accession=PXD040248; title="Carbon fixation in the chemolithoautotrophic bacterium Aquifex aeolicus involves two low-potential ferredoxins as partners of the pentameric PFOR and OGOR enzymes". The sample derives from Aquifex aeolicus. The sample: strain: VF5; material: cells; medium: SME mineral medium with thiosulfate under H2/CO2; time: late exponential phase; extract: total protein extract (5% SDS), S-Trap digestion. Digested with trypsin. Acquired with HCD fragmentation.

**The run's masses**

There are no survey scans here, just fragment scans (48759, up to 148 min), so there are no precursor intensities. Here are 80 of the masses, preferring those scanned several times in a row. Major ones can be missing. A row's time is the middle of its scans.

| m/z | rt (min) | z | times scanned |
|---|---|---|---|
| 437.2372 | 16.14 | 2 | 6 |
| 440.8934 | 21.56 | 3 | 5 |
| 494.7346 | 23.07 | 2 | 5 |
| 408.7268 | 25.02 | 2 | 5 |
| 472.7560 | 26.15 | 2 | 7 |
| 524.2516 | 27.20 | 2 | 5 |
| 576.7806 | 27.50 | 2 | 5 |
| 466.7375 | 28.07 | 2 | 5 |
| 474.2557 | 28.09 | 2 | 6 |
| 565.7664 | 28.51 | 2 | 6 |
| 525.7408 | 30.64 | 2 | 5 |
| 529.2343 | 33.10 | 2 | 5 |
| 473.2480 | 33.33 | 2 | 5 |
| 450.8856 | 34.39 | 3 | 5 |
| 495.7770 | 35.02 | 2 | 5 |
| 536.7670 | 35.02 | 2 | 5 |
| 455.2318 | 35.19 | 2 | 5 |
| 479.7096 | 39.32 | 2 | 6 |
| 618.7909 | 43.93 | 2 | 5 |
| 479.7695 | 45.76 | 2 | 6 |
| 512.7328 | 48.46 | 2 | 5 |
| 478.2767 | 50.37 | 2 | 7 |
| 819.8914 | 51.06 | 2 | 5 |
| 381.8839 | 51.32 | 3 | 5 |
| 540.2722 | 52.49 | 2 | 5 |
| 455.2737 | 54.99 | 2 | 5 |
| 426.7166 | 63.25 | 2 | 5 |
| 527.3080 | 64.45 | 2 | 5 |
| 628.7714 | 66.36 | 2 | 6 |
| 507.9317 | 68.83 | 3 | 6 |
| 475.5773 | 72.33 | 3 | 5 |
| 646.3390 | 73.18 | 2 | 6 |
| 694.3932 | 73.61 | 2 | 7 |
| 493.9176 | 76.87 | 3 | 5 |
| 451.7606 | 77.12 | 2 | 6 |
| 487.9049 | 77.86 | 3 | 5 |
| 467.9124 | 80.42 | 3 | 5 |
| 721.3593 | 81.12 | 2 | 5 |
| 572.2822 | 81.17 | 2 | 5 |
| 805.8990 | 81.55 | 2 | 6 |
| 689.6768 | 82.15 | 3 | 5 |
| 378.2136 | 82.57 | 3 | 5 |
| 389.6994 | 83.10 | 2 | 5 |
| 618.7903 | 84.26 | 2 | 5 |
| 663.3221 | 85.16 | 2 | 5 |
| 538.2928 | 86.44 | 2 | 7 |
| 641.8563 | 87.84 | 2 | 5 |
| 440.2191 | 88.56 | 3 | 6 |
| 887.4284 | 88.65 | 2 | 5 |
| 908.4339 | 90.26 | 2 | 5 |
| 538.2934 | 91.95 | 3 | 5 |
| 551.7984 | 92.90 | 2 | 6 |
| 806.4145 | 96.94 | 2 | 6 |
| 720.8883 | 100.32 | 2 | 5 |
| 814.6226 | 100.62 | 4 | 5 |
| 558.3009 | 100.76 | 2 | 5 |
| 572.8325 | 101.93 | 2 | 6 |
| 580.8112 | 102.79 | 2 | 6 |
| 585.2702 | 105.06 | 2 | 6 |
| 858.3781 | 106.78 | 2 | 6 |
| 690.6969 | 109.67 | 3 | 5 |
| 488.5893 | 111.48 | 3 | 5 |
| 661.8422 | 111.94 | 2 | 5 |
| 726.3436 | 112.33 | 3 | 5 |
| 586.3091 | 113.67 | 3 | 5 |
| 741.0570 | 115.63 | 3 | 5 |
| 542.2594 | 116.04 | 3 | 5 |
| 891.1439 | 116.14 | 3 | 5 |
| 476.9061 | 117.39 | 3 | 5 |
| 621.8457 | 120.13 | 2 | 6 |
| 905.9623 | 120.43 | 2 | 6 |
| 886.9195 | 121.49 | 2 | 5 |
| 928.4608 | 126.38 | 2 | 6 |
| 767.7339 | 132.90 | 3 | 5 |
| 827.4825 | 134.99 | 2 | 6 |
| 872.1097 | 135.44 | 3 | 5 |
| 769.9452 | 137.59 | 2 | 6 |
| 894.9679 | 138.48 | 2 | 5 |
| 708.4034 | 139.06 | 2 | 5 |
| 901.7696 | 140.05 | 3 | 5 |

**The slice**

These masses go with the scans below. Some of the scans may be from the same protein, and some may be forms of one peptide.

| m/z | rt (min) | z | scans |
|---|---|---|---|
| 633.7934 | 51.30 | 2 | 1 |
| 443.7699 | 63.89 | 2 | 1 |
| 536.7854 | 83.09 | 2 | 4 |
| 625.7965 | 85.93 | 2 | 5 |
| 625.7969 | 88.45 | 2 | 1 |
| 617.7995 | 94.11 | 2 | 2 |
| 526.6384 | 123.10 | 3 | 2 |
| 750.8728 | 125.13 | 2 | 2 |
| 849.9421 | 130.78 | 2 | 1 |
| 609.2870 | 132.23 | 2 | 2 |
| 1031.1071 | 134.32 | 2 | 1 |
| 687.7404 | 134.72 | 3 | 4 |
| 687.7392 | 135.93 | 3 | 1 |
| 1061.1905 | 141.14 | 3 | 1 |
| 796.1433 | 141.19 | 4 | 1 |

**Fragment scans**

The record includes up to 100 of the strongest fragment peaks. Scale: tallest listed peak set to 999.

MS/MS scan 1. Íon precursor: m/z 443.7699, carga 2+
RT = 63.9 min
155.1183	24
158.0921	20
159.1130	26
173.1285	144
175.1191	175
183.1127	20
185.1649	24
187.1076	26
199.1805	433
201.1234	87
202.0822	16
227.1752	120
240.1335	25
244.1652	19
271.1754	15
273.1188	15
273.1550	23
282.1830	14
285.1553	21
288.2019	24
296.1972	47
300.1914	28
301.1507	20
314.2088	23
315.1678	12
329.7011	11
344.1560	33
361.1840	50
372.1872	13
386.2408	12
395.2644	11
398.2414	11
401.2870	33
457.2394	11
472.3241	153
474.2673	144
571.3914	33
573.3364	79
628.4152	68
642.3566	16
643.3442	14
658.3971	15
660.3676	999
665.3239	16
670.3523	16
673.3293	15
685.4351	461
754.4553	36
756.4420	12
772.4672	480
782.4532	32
Explained peaks: [(158.0921, "y(1)-NH3"), (159.1130, "int. SV-CO"), (175.1191, "y(1)"), (187.1076, "int. SV"), (199.1805, "a(2)"), (227.1752, "b(2)"), (273.1188, "y(2)-NH3"), (282.1830, "int. ISV-H2O"), (296.1972, "b(3)-H2O"), (300.1914, "int. ISV"), (314.2088, "b(3)"), (344.1560, "y(3)-NH3"), (361.1840, "y(3)"), (395.2644, "b(4)-H2O"), (457.2394, "y(4)-NH3"), (474.2673, "y(4)"), (573.3364, "y(5)"), (642.3566, "y(6)-H2O"), (643.3442, "y(6)-NH3"), (660.3676, "y(6)")]
Top hit: IISVIADR (0.99)
From: Malate dehydrogenase 1 (mdh1, O67655)
Apparently also in the isolation window: LSGGVAIIR (2+), giving b(2) 201.1234, y(2) 288.2019, b(4) 315.1678, y(3) 401.2870, y(4) 472.3241, y(5) 571.3914, y(6) 628.4152, y(7) 685.4351, y(8) 772.4672

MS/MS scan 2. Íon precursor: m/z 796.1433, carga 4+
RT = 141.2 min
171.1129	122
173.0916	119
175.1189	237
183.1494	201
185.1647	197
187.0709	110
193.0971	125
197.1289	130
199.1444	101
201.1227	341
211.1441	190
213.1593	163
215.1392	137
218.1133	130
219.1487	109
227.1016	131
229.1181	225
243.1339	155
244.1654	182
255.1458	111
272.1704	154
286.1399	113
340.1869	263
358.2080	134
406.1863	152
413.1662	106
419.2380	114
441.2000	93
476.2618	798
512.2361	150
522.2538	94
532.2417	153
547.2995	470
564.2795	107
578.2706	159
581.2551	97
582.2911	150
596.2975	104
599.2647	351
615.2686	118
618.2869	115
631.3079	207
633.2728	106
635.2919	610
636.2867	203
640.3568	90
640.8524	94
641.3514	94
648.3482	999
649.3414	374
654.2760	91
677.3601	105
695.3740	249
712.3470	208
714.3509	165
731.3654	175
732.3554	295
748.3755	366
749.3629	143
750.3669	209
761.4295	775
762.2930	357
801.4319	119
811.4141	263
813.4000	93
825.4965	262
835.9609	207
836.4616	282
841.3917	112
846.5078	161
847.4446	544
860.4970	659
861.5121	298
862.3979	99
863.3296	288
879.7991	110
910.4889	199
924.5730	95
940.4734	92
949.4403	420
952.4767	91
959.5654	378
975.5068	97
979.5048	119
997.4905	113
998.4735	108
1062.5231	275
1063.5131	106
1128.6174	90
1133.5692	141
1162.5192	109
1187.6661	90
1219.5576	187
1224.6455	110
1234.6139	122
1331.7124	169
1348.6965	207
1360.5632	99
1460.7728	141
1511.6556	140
Explained peaks: [(175.1189, "y(1)"), (201.1227, "a(2)"), (229.1181, "b(2)"), (255.1458, "y(2)-NH3"), (272.1704, "y(2)"), (286.1399, "b(3)"), (340.1869, "int. EPL"), (413.1662, "int. PEGE"), (419.2380, "y(3)"), (476.2618, "y(4)"), (532.2417, "b(5)-H2O"), (547.2995, "y(5)"), (599.2647, "int. PLEGSD"), (631.3079, "b(6)-H2O"), (648.3482, "y(6)"), (732.3554, "b(7)-H2O"), (750.3669, "b(7)"), (761.4295, "y(7)"), (835.9609, "y(16)++"), (836.4616, "y(16)++ 13C"), (860.4970, "y(8)"), (959.5654, "y(9)"), (1162.5192, "b(11)"), (1187.6661, "y(11)"), (1219.5576, "b(12)"), (1331.7124, "y(13)"), (1460.7728, "y(14)"), (1511.6556, "b(14)")]
Top hit: VEGYTVTPEGEGYEPLEGSDIVVITAGFPR (0.99)
From: Malate dehydrogenase 1 (mdh1, O67655)

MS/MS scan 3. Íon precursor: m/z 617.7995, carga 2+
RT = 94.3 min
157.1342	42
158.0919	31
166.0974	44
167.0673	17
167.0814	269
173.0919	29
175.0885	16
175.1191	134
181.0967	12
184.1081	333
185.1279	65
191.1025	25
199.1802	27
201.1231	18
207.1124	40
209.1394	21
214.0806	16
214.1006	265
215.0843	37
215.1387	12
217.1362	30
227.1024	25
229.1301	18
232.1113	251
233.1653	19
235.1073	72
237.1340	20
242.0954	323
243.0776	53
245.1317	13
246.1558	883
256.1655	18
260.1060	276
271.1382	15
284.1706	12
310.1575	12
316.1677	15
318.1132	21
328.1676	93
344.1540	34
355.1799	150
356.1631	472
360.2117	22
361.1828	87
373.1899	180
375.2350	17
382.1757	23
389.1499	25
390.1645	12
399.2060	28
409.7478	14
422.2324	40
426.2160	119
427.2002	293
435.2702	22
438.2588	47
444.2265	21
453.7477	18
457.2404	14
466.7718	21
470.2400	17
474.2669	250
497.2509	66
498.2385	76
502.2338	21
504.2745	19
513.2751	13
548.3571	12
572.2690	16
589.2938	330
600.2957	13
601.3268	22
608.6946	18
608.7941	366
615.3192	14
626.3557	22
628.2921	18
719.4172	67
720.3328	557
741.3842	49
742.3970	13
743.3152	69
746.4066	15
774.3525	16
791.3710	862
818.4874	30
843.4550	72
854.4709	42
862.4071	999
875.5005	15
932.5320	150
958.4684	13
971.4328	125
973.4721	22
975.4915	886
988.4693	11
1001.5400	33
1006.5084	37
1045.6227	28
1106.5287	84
Explained peaks: [(157.1342, "int. LA-CO"), (158.0919, "y(1)-NH3"), (175.1191, "y(1)"), (185.1279, "int. LA"), (217.1362, "int. ML-CO"), (229.1301, "y(2)-NH3"), (232.1113, "a(2)"), (242.0954, "b(2)-H2O"), (243.0776, "b(2)-NH3"), (245.1317, "int. ML"), (246.1558, "y(2)"), (256.1655, "int. LAA"), (260.1060, "b(2)"), (316.1677, "int. MLA"), (318.1132, "int. AMD"), (344.1540, "y(3)-NH3"), (355.1799, "b(3)-H2O"), (356.1631, "b(3)-NH3"), (361.1828, "y(3)"), (373.1899, "b(3)"), (389.1499, "int. AAMD"), (426.2160, "b(4)-H2O"), (427.2002, "b(4)-NH3"), (444.2265, "b(4)"), (457.2404, "y(4)-NH3"), (474.2669, "y(4)"), (497.2509, "b(5)-H2O"), (498.2385, "b(5)-NH3"), (572.2690, "y(5)-NH3"), (589.2938, "y(5)"), (608.7941, "precursor-H2O++"), (628.2921, "b(6)-H2O"), (720.3328, "y(6)"), (743.3152, "b(7)-H2O"), (791.3710, "y(7)"), (862.4071, "y(8)"), (958.4684, "y(9)-NH3"), (971.4328, "b(9)-H2O"), (975.4915, "y(9)"), (1106.5287, "y(10)")]
Top hit: QMLAAMDIDAR (0.99)
From: Malate dehydrogenase 1 (mdh1, O67655)
Apparently also in the isolation window: YAFLDLTQHK (2+), giving b(2) 235.1073, y(2) 284.1706, b(3) 382.1757, y(4) 513.2751, y(6) 741.3842, y(7) 854.4709, y(8) 1001.5400

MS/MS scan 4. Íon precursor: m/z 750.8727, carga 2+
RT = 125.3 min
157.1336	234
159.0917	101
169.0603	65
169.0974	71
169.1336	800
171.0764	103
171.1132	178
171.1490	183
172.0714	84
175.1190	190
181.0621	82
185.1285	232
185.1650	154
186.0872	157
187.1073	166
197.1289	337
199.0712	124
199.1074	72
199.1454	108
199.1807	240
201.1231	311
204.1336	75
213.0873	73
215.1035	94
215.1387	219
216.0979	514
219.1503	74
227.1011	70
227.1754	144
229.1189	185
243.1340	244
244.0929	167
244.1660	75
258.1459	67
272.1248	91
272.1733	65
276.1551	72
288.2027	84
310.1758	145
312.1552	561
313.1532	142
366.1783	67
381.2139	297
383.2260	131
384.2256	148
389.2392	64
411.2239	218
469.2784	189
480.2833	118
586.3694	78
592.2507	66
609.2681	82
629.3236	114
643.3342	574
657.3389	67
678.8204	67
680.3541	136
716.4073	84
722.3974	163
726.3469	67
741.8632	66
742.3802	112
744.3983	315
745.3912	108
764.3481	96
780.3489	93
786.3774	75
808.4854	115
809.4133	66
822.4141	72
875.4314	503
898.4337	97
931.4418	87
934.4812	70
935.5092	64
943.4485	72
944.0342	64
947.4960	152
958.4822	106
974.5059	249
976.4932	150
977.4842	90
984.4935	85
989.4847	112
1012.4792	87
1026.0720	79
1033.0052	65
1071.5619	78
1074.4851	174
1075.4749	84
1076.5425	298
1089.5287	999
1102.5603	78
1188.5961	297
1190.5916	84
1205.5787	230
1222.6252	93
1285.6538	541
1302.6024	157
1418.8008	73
Explained peaks: [(199.0712, "b(2)-NH3"), (216.0979, "b(2)"), (310.1758, "y(2)"), (312.1552, "int. PVD"), (313.1532, "b(3)"), (381.2139, "y(3)"), (411.2239, "int. PVDV"), (480.2833, "y(4)"), (741.8632, "precursor-H2O++"), (744.3983, "y(6)"), (875.4314, "y(7)"), (974.5059, "y(8)"), (1089.5287, "y(9)"), (1188.5961, "y(10)"), (1285.6538, "y(11)")]
Top hit: TNPVDVMTYVAYK (0.99)
From: Malate dehydrogenase 1 (mdh1, O67655)

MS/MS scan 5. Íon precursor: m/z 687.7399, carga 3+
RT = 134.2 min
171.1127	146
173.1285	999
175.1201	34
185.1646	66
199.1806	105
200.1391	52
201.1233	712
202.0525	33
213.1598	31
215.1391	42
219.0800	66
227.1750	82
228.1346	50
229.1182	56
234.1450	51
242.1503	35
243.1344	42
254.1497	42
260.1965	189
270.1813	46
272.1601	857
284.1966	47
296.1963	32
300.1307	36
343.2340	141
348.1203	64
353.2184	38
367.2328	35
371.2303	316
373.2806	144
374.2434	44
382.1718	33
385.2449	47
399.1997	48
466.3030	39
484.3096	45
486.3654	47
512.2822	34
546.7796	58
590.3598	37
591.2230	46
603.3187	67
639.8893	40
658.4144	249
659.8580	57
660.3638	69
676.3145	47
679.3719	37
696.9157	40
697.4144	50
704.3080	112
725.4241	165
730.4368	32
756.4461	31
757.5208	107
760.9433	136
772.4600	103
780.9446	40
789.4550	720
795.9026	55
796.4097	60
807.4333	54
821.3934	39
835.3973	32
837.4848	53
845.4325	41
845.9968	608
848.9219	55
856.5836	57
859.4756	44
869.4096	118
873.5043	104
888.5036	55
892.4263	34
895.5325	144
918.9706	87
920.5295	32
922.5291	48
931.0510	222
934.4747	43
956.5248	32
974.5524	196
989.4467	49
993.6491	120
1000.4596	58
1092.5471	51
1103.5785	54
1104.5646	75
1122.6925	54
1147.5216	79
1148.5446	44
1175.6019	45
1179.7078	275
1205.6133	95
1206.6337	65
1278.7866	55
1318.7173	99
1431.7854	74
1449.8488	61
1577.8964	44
Explained peaks: [(171.1127, "int. VA"), (173.1285, "a(2)"), (185.1646, "int. VI-CO"), (199.1806, "int. LI-CO"), (201.1233, "b(2)"), (213.1598, "int. VI"), (227.1750, "int. LI"), (242.1503, "int. IGA"), (254.1497, "b(3)-H2O"), (260.1965, "y(2)"), (270.1813, "int. VAV"), (272.1601, "b(3)"), (284.1966, "int. AVI"), (300.1307, "int. GAGN"), (343.2340, "a(4)"), (353.2184, "b(4)-H2O"), (371.2303, "b(4)"), (373.2806, "y(3)"), (385.2449, "int. ASLI"), (466.3030, "b(5)-H2O"), (484.3096, "b(5)"), (486.3654, "y(4)"), (590.3598, "y(11)++"), (603.3187, "b(13)++"), (639.8893, "y(12)++"), (679.3719, "b(15)-H2O++"), (696.9157, "y(13)++"), (697.4144, "y(13)++ 13C"), (725.4241, "y(14)++"), (757.5208, "y(7)"), (760.9433, "y(15)++"), (780.9446, "y(16)-NH3++"), (789.4550, "y(16)++"), (837.4848, "y(17)-NH3++"), (845.9968, "y(17)++"), (856.5836, "y(8)"), (895.5325, "y(18)++"), (922.5291, "y(19)-NH3++"), (931.0510, "y(19)++"), (993.6491, "y(9)"), (1122.6925, "y(10)"), (1179.7078, "y(11)"), (1205.6133, "b(13)"), (1278.7866, "y(12)"), (1449.8488, "y(14)"), (1577.8964, "y(16)")]
Top hit: TVAVIGAGNVGEHVASLILLK (0.99)
From: Malate dehydrogenase 1 (mdh1, O67655)

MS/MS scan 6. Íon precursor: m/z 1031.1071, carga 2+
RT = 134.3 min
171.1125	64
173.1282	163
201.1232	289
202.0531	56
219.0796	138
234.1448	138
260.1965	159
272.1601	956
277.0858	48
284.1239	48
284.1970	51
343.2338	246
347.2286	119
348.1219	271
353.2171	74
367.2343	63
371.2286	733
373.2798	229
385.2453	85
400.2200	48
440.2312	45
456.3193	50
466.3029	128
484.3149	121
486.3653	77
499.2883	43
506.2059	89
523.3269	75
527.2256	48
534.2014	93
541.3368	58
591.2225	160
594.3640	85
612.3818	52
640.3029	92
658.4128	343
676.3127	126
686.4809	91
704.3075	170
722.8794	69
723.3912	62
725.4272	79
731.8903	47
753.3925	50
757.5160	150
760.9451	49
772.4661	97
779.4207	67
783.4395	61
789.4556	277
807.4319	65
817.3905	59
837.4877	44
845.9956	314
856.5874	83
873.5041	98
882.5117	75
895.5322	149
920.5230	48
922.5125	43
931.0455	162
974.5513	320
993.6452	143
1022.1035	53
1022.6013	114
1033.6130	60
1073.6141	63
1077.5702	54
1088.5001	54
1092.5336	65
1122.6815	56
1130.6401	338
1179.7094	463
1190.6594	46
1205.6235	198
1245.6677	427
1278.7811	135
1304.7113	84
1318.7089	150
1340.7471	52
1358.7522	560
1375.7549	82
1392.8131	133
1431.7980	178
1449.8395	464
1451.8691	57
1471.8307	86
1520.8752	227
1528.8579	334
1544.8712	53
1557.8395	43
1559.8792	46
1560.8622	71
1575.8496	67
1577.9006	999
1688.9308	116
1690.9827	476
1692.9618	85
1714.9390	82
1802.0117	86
Same neutral mass as scan 5, in a different charge state and at about the same time. Recurring here: scan 5's y(14), y(14)++, y(15)++, y(16), y(16)++, y(17)++, y(18)++ and y(19)++.
Explained peaks: [(171.1125, "int. VA"), (173.1282, "a(2)"), (201.1232, "b(2)"), (260.1965, "y(2)"), (272.1601, "b(3)"), (284.1970, "int. AVI"), (343.2338, "a(4)"), (353.2171, "b(4)-H2O"), (371.2286, "b(4)"), (373.2798, "y(3)"), (385.2453, "int. ASLI"), (456.3193, "a(5)"), (466.3029, "b(5)-H2O"), (484.3149, "b(5)"), (486.3653, "y(4)"), (523.3269, "b(6)-H2O"), (541.3368, "b(6)"), (594.3640, "b(7)-H2O"), (612.3818, "b(7)"), (686.4809, "y(6)"), (722.8794, "b(16)-H2O++"), (725.4272, "y(14)++"), (731.8903, "b(16)++"), (757.5160, "y(7)"), (760.9451, "y(15)++"), (779.4207, "b(17)-H2O++"), (783.4395, "b(9)"), (789.4556, "y(16)++"), (837.4877, "y(17)-NH3++"), (845.9956, "y(17)++"), (856.5874, "y(8)"), (882.5117, "b(10)"), (895.5322, "y(18)++"), (922.5125, "b(11)-NH3"), (931.0455, "y(19)++"), (993.6452, "y(9)"), (1022.1035, "precursor-H2O++"), (1022.6013, "precursor-NH3++"), (1122.6815, "y(10)"), (1179.7094, "y(11)"), (1205.6235, "b(13)"), (1278.7811, "y(12)"), (1304.7113, "b(14)"), (1392.8131, "y(13)"), (1449.8395, "y(14)"), (1520.8752, "y(15)"), (1557.8395, "b(17)-H2O"), (1559.8792, "y(16)-H2O"), (1560.8622, "y(16)-NH3"), (1575.8496, "b(17)"), (1577.9006, "y(16)"), (1688.9308, "b(18)"), (1690.9827, "y(17)"), (1802.0117, "b(19)")]
Top hit: TVAVIGAGNVGEHVASLILLK (0.99)
From: Malate dehydrogenase 1 (mdh1, O67655)
Apparently also in the isolation window: AM[Oxidation]EWGILDGVTTNPTLISK (2+), giving b(2) 219.0796, y(2) 234.1448, y(3) 347.2286, b(3) 348.1219, b(4) 534.2014, b(5) 591.2225, y(6) 658.4128, b(6) 704.3075, b(7) 817.3905, y(8) 873.5041, y(9) 974.5513, y(10) 1073.6141, y(11) 1130.6401, y(12) 1245.6677, y(13) 1358.7522, y(14) 1471.8307, y(15) 1528.8579, y(16) 1714.9390

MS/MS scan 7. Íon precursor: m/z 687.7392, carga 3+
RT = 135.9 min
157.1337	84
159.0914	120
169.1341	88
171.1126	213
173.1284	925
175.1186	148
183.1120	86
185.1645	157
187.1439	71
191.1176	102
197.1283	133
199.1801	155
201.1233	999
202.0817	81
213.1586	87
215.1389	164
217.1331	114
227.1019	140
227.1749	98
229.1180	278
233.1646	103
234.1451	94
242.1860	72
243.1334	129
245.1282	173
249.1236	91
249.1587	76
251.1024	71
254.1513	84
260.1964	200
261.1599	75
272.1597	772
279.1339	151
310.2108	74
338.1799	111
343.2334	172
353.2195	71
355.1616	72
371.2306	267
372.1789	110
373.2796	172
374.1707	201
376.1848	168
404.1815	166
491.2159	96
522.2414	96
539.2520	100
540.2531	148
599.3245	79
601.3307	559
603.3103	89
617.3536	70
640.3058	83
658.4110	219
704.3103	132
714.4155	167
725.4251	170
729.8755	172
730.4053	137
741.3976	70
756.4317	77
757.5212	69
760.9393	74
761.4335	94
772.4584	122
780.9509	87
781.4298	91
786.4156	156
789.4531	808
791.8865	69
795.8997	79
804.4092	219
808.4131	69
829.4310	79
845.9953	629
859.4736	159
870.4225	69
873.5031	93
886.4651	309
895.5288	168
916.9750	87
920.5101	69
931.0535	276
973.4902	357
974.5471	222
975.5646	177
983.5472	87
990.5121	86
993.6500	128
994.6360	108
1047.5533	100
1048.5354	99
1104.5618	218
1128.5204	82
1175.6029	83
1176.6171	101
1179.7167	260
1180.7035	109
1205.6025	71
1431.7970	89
The same precursor as scan 5, but 2 min later. Shared peaks include that scan's y(9), y(11), y(14)++, y(15)++, y(16)++, y(17)++, y(18)++ and y(19)++.
Explained peaks: [(173.1284, "a(2)"), (183.1120, "b(2)-H2O"), (187.1439, "y(3)++"), (201.1233, "b(2)"), (242.1860, "y(2)-H2O"), (254.1513, "b(3)-H2O"), (260.1964, "y(2)"), (272.1597, "b(3)"), (343.2334, "a(4)"), (353.2195, "b(4)-H2O"), (371.2306, "b(4)"), (373.2796, "y(3)"), (603.3103, "b(13)++"), (725.4251, "y(14)++"), (757.5212, "y(7)"), (760.9393, "y(15)++"), (780.9509, "y(16)-NH3++"), (789.4531, "y(16)++"), (845.9953, "y(17)++"), (895.5288, "y(18)++"), (931.0535, "y(19)++"), (993.6500, "y(9)"), (1179.7167, "y(11)")]
Top hit: TVAVIGAGNVGEHVASLILLK (0.99)
From: Malate dehydrogenase 1 (mdh1, O67655)

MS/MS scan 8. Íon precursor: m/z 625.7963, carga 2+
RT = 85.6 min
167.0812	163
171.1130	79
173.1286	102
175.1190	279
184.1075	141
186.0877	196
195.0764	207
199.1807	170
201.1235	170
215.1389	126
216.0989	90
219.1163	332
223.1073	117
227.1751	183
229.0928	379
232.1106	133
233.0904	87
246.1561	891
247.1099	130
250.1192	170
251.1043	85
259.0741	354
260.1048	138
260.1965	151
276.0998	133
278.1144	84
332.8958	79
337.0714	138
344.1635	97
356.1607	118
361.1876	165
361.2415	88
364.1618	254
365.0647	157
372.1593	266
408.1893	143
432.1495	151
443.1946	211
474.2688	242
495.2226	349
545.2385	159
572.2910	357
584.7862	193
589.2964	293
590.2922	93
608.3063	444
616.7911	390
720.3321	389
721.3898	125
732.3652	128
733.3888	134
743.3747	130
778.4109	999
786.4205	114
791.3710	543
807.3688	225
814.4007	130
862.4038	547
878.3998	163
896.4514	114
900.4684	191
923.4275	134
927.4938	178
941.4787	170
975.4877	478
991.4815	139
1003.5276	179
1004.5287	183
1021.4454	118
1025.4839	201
Compared with scan 3, the neutral mass is about 15.99 Da heavier. The peaks in common include that scan's y(2), y(3), y(4), y(5), y(6), y(7), y(8) and y(9). Shifted by that mass: that scan's b(2) to 276.0998.
Explained peaks: [(175.1190, "y(1)"), (246.1561, "y(2)"), (259.0741, "b(2)-NH3"), (276.0998, "b(2)"), (361.1876, "y(3)"), (372.1593, "b(3)-NH3"), (443.1946, "b(4)-NH3"), (474.2688, "y(4)"), (589.2964, "y(5)"), (616.7911, "precursor-H2O++"), (720.3321, "y(6)"), (791.3710, "y(7)"), (862.4038, "y(8)"), (975.4877, "y(9)")]
Top hit: QM[Oxidation]LAAMDIDAR (0.99)
From: Malate dehydrogenase 1 (mdh1, O67655)

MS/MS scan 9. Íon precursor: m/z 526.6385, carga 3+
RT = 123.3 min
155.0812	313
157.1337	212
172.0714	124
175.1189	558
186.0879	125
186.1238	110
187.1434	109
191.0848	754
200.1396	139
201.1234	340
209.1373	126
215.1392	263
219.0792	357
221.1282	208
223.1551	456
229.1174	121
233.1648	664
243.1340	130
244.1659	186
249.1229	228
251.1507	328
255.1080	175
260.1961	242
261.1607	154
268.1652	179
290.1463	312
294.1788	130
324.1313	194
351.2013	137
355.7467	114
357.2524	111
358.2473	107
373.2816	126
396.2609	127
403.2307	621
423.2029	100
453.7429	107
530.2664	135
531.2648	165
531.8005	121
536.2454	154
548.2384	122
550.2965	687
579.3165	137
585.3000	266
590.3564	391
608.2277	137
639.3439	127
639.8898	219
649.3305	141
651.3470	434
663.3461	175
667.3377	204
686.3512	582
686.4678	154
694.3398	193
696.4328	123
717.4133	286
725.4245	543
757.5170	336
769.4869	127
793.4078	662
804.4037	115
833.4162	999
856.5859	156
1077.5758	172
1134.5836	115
Against scan 7, this peptide measures about 483.30 Da lighter. The peaks in common include scan 7's y(2), y(3), y(3)++, y(7) and y(14)++.
Explained peaks: [(186.0879, "b(3)"), (187.1434, "y(3)++"), (260.1961, "y(2)"), (373.2816, "y(3)"), (590.3564, "y(11)++"), (639.8898, "y(12)++"), (651.3470, "b(14)-NH3++"), (725.4245, "y(14)++"), (757.5170, "y(7)"), (856.5859, "y(8)")]
Top hit: GAGNVGEHVASLILLK (0.99)
From: Malate dehydrogenase 1 (mdh1, O67655)

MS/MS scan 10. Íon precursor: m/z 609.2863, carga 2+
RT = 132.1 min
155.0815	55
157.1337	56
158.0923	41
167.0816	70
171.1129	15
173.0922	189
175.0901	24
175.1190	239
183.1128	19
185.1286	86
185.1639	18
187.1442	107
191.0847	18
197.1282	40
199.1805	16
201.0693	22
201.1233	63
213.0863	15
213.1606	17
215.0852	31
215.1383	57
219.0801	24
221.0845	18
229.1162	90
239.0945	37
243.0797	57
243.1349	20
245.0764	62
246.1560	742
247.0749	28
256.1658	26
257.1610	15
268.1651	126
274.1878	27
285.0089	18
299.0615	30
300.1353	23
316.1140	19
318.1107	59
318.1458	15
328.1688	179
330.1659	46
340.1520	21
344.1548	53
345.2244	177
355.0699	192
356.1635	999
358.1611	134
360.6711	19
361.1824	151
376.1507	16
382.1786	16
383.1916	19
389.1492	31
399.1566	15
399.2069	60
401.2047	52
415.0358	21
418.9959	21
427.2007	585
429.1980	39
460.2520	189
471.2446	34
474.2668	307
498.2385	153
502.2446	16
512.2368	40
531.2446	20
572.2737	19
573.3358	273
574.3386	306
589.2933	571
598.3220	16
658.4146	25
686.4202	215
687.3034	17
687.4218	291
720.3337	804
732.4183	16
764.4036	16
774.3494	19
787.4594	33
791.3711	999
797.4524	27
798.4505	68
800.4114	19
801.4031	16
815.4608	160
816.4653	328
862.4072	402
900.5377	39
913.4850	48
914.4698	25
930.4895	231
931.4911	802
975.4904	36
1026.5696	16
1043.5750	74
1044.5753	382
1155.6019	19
Against scan 3, the neutral mass is about 17.03 Da lighter. The peaks in common include scan 3's y(2), y(3), y(4), y(5), y(6), y(7), y(8) and y(9). Moved by the same mass: scan 3's b(2) to 243.0797, b(3) to 356.1635, b(4) to 427.2007.
Explained peaks: [(157.1337, "int. LA-CO"), (158.0923, "y(1)-NH3"), (175.1190, "y(1)"), (185.1286, "int. LA"), (201.1233, "int. DI-CO"), (215.0852, "a(2)"), (219.0801, "int. MD-CO"), (229.1162, "int. DI"), (243.0797, "b(2)"), (246.1560, "y(2)"), (247.0749, "int. MD"), (256.1658, "int. LAA"), (318.1107, "int. AMD"), (328.1688, "a(3)"), (344.1548, "y(3)-NH3"), (356.1635, "b(3)"), (360.6711, "y(6)++"), (361.1824, "y(3)"), (389.1492, "int. AAMD"), (399.2069, "a(4)"), (427.2007, "b(4)"), (474.2668, "y(4)"), (498.2385, "b(5)"), (589.2933, "y(5)"), (720.3337, "y(6)"), (774.3494, "y(7)-NH3"), (791.3711, "y(7)"), (862.4072, "y(8)"), (975.4904, "y(9)")]
Top hit: [Gln->pyro-Glu]-QMLAAMDIDAR (0.99)
From: Malate dehydrogenase 1 (mdh1, O67655)
Apparently also in the isolation window: ATLDELIDAVR (2+), giving b(2) 173.0922, y(2) 274.1878, y(3) 345.2244, b(4) 401.2047, y(4) 460.2520, y(5) 573.3358, y(6) 686.4202, y(7) 815.4608, y(8) 930.4895, y(9) 1043.5750

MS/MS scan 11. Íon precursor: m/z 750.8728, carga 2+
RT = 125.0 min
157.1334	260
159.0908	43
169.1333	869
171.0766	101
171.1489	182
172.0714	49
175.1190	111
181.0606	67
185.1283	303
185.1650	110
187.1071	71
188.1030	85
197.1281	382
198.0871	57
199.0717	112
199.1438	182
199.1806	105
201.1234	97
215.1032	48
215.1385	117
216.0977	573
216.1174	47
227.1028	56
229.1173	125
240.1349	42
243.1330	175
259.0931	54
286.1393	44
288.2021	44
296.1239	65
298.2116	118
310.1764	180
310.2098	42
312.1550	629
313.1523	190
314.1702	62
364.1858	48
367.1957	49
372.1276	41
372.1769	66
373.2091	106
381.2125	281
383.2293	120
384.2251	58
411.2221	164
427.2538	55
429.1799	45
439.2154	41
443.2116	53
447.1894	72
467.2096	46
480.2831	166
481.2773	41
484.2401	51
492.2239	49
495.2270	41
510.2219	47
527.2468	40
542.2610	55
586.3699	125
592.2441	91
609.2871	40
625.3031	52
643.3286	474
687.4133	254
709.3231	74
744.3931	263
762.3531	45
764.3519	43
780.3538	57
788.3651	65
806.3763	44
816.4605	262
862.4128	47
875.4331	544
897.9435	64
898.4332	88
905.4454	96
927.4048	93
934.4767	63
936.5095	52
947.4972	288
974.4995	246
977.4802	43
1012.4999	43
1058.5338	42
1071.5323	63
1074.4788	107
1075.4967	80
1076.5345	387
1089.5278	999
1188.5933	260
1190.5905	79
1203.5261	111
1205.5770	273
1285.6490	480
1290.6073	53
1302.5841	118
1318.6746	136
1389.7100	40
The same precursor as scan 4 and at about the same time. Shared peaks include scan 4's y(3), y(4), y(6), y(7), y(8), y(9), y(10) and y(11).
Explained peaks: [(188.1030, "a(2)"), (198.0871, "b(2)-H2O"), (199.0717, "b(2)-NH3"), (216.0977, "b(2)"), (296.1239, "b(3)-NH3"), (310.1764, "y(2)"), (312.1550, "int. PVD"), (313.1523, "b(3)"), (314.1702, "int. VDV"), (364.1858, "y(3)-NH3"), (381.2125, "y(3)"), (411.2221, "int. PVDV"), (447.1894, "int. DVMT"), (480.2831, "y(4)"), (495.2270, "int. VMTY"), (510.2219, "b(5)-NH3"), (527.2468, "b(5)"), (542.2610, "int. PVDVM"), (609.2871, "b(6)-NH3"), (643.3286, "y(11)++"), (744.3931, "y(6)"), (875.4331, "y(7)"), (974.4995, "y(8)"), (1089.5278, "y(9)"), (1188.5933, "y(10)"), (1285.6490, "y(11)")]
Top hit: TNPVDVMTYVAYK (0.99)
From: Malate dehydrogenase 1 (mdh1, O67655)

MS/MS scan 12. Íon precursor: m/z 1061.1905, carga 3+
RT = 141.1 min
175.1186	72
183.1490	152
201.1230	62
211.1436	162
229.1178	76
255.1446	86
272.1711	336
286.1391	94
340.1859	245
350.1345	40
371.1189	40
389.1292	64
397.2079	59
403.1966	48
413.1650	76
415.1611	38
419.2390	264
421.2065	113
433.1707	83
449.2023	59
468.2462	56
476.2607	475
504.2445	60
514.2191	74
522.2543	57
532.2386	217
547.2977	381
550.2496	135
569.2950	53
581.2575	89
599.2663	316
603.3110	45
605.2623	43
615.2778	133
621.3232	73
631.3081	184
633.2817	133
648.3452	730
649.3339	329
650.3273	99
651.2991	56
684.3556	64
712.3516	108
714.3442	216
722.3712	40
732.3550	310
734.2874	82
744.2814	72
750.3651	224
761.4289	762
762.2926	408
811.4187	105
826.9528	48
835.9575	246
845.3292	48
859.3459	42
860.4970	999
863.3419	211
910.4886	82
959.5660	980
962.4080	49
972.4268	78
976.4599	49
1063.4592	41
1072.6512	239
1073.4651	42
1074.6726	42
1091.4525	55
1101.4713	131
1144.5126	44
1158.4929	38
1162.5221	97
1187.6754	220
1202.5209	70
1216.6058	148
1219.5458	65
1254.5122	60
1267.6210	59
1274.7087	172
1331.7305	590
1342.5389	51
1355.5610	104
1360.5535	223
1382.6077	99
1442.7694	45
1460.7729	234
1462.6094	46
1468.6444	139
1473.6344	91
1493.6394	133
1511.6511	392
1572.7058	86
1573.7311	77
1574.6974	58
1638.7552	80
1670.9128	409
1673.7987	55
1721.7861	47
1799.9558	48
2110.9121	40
Same neutral mass as scan 2, in a different charge state and at about the same time. Recurring here: that scan's y(6), y(7), y(8), y(9), y(11), y(13), y(14) and y(16)++.
Explained peaks: [(175.1186, "y(1)"), (183.1490, "int. PL-CO"), (201.1230, "a(2)"), (211.1436, "int. PL"), (229.1178, "b(2)"), (255.1446, "y(2)-NH3"), (272.1711, "y(2)"), (286.1391, "b(3)"), (340.1859, "int. EPL"), (350.1345, "int. EGY"), (389.1292, "int. EGSD"), (397.2079, "int. PLEG"), (413.1650, "int. PEGE"), (419.2390, "y(3)"), (421.2065, "a(4)"), (449.2023, "b(4)"), (476.2607, "y(4)"), (522.2543, "a(5)"), (532.2386, "b(5)-H2O"), (547.2977, "y(5)"), (550.2496, "b(5)"), (599.2663, "int. PLEGSD"), (631.3081, "b(6)-H2O"), (648.3452, "y(6)"), (722.3712, "y(14)-NH3++"), (732.3550, "b(7)-H2O"), (750.3651, "b(7)"), (761.4289, "y(7)"), (826.9528, "y(16)-H2O++"), (835.9575, "y(16)++"), (860.4970, "y(8)"), (959.5660, "y(9)"), (976.4599, "b(9)"), (1072.6512, "y(10)"), (1144.5126, "b(11)-H2O"), (1162.5221, "b(11)"), (1187.6754, "y(11)"), (1216.6058, "y(23)++"), (1219.5458, "b(12)"), (1274.7087, "y(12)"), (1331.7305, "y(13)"), (1382.6077, "b(13)"), (1442.7694, "y(14)-H2O"), (1460.7729, "y(14)"), (1493.6394, "b(14)-H2O"), (1511.6511, "b(14)"), (1670.9128, "y(16)"), (1721.7861, "b(16)"), (1799.9558, "y(17)")]
Top hit: VEGYTVTPEGEGYEPLEGSDIVVITAGFPR (0.99)
From: Malate dehydrogenase 1 (mdh1, O67655)
Apparently also in the isolation window: VGVDLGILTYYDSVSDYDK (2+), giving y(9) 1091.4525, y(10) 1254.5122, y(11) 1355.5610, y(12) 1468.6444, y(14) 1638.7552

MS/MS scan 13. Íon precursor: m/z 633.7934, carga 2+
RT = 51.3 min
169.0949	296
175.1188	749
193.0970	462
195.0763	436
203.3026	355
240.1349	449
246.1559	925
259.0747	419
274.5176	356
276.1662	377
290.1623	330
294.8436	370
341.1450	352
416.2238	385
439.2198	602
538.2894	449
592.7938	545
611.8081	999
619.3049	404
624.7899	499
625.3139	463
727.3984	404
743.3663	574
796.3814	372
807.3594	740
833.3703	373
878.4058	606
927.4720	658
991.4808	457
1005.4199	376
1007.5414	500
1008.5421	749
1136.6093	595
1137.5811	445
Compared with scan 8, this peptide measures about 15.99 Da heavier. The peaks in common include scan 8's y(1) and y(2). Moved by the same mass: that scan's y(7) to 807.3594, y(8) to 878.4058, y(9) to 991.4808.
Explained peaks: [(175.1188, "y(1)"), (246.1559, "y(2)"), (259.0747, "b(2)-NH3"), (624.7899, "precursor-H2O++"), (743.3663, "y(7)-CH4SO"), (807.3594, "y(7)"), (878.4058, "y(8)"), (991.4808, "y(9)")]
Top hit: QM[Oxidation]LAAM[Oxidation]DIDAR (0.99)
From: Malate dehydrogenase 1 (mdh1, O67655)
Apparently also in the isolation window: KEGVDVVVYEK (2+), giving y(3) 439.2198, y(4) 538.2894, b(7) 727.3984, y(9) 1007.5414

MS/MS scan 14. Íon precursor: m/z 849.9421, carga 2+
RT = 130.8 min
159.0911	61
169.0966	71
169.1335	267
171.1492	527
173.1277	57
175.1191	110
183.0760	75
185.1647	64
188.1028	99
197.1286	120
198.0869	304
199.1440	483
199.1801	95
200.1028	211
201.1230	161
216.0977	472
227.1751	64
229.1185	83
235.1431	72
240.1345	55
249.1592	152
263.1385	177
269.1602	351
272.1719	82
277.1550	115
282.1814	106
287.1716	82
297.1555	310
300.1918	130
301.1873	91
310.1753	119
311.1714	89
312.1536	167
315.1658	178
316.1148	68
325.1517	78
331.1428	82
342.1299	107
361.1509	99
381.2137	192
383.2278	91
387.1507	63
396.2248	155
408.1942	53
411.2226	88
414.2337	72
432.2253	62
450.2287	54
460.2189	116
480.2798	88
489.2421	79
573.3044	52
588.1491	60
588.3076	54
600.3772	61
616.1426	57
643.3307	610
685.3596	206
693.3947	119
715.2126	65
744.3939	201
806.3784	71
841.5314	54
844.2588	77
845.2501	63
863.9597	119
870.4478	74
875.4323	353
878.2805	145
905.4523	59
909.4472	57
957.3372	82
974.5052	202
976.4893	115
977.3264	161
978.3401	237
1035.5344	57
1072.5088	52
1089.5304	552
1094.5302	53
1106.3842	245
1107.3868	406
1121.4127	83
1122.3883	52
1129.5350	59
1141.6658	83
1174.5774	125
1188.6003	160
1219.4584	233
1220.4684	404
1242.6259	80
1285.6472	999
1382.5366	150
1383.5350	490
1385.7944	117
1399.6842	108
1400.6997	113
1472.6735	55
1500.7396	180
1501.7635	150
Against scan 11, this peptide measures about 198.14 Da heavier. Shared peaks include scan 11's y(4), y(6), y(7), y(8), y(9), y(10), y(11) and y(11)++. Moved by the same mass: scan 11's b(2) to 414.2337 (b(4) here).
Explained peaks: [(171.1492, "a(2)"), (199.1440, "b(2)"), (282.1814, "b(3)-H2O"), (297.1555, "int. VTN-H2O"), (300.1918, "b(3)"), (310.1753, "y(2)"), (311.1714, "int. NPV"), (312.1536, "int. PVD"), (315.1658, "int. VTN"), (381.2137, "y(3)"), (396.2248, "b(4)-H2O"), (411.2226, "int. PVDV"), (414.2337, "b(4)"), (480.2798, "y(4)"), (643.3307, "y(11)++"), (744.3939, "y(6)"), (875.4323, "y(7)"), (974.5052, "y(8)"), (1072.5088, "y(9)-NH3"), (1089.5304, "y(9)"), (1188.6003, "y(10)"), (1285.6472, "y(11)"), (1399.6842, "y(12)"), (1400.6997, "y(12) 13C"), (1500.7396, "y(13)")]
Top hit: VVTNPVDVMTYVAYK (0.99)
From: Malate dehydrogenase 1 (mdh1, O67655)

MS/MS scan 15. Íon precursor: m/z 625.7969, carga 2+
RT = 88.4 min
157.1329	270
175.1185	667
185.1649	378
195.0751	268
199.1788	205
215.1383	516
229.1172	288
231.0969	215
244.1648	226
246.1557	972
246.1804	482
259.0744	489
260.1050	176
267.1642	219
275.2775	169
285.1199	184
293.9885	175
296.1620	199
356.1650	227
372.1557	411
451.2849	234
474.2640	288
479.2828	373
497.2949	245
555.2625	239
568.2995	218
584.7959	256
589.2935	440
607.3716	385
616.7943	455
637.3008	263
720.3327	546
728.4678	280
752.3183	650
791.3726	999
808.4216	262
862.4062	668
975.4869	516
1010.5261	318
Same precursor as scan 8, but 3 min later. The peaks in common include that scan's y(1), y(2), y(4), y(5), y(6), y(7), y(8) and y(9).
Explained peaks: [(175.1185, "y(1)"), (229.1172, "int. DI"), (246.1557, "y(2)"), (259.0744, "b(2)-NH3"), (372.1557, "b(3)-NH3"), (474.2640, "y(4)"), (589.2935, "y(5)"), (616.7943, "precursor-H2O++"), (720.3327, "y(6)"), (791.3726, "y(7)"), (862.4062, "y(8)"), (975.4869, "y(9)")]
Top hit: QM[Oxidation]LAAMDIDAR (0.99)
From: Malate dehydrogenase 1 (mdh1, O67655)

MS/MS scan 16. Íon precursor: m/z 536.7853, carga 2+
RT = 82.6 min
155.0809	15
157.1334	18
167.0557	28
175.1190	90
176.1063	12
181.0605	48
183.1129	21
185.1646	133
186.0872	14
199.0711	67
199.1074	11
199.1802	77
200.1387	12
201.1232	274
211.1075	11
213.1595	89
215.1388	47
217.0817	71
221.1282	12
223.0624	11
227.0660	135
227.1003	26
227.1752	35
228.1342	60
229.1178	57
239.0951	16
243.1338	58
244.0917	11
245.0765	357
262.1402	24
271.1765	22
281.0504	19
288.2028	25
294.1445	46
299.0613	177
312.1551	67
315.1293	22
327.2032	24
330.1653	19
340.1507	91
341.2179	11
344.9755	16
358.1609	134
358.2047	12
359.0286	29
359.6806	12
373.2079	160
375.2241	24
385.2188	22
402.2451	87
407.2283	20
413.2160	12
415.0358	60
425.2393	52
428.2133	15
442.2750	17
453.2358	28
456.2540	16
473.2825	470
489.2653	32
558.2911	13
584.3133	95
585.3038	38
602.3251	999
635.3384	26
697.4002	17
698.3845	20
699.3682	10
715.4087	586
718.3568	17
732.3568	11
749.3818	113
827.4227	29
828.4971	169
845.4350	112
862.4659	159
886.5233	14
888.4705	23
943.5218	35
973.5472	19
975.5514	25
Explained peaks: [(175.1190, "y(1)"), (186.0872, "int. AN"), (199.1802, "int. LL-CO"), (200.1387, "int. NI-CO"), (201.1232, "int. DL-CO"), (215.1388, "int. LE-CO"), (217.0817, "a(2)"), (227.0660, "b(2)-H2O"), (227.1752, "int. LL"), (228.1342, "int. NI"), (229.1178, "int. DL"), (243.1338, "int. LE"), (245.0765, "b(2)"), (271.1765, "y(2)-NH3"), (288.2028, "y(2)"), (315.1293, "int. EAN"), (330.1653, "a(3)"), (340.1507, "b(3)-H2O"), (358.1609, "b(3)"), (358.2047, "y(6)++"), (385.2188, "y(3)-NH3"), (402.2451, "y(3)"), (428.2133, "int. LEAN"), (453.2358, "b(4)-H2O"), (456.2540, "y(4)-NH3"), (473.2825, "y(4)"), (584.3133, "y(5)-H2O"), (585.3038, "y(5)-NH3"), (602.3251, "y(5)"), (697.4002, "y(6)-H2O"), (698.3845, "y(6)-NH3"), (715.4087, "y(6)"), (828.4971, "y(7)"), (943.5218, "y(8)")]
Top hit: EDLLEANIR (0.99)
From: Malate dehydrogenase 1 (mdh1, O67655)

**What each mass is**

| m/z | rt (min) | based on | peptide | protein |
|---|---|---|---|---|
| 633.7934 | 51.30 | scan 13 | QM[Oxidation]LAAM[Oxidation]DIDAR | mdh1 |
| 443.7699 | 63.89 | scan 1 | IISVIADR | mdh1 |
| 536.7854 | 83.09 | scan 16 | EDLLEANIR | mdh1 |
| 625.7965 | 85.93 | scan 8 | QM[Oxidation]LAAMDIDAR | mdh1 |
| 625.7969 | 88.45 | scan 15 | QM[Oxidation]LAAMDIDAR | mdh1 |
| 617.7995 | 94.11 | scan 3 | QMLAAMDIDAR | mdh1 |
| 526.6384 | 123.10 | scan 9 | GAGNVGEHVASLILLK | mdh1 |
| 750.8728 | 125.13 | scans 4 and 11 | TNPVDVMTYVAYK | mdh1 |
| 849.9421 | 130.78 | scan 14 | VVTNPVDVMTYVAYK | mdh1 |
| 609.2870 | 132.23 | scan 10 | [Gln->pyro-Glu]-QMLAAMDIDAR | mdh1 |
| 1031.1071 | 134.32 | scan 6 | TVAVIGAGNVGEHVASLILLK | mdh1 |
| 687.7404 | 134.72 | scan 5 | TVAVIGAGNVGEHVASLILLK | mdh1 |
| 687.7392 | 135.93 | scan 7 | TVAVIGAGNVGEHVASLILLK | mdh1 |
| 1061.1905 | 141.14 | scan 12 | VEGYTVTPEGEGYEPLEGSDIVVITAGFPR | mdh1 |
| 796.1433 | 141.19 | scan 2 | VEGYTVTPEGEGYEPLEGSDIVVITAGFPR | mdh1 |

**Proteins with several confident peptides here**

- Scans 1, 2, 3, 4, 5, 6, 7, 8, 9, 10, 11, 12, 13, 14, 15 and 16: 8 peptides of Malate dehydrogenase 1 (mdh1, O67655). These scans cover residues 6-26, 57-97, 104-120 and 132-146 of its 335 residues.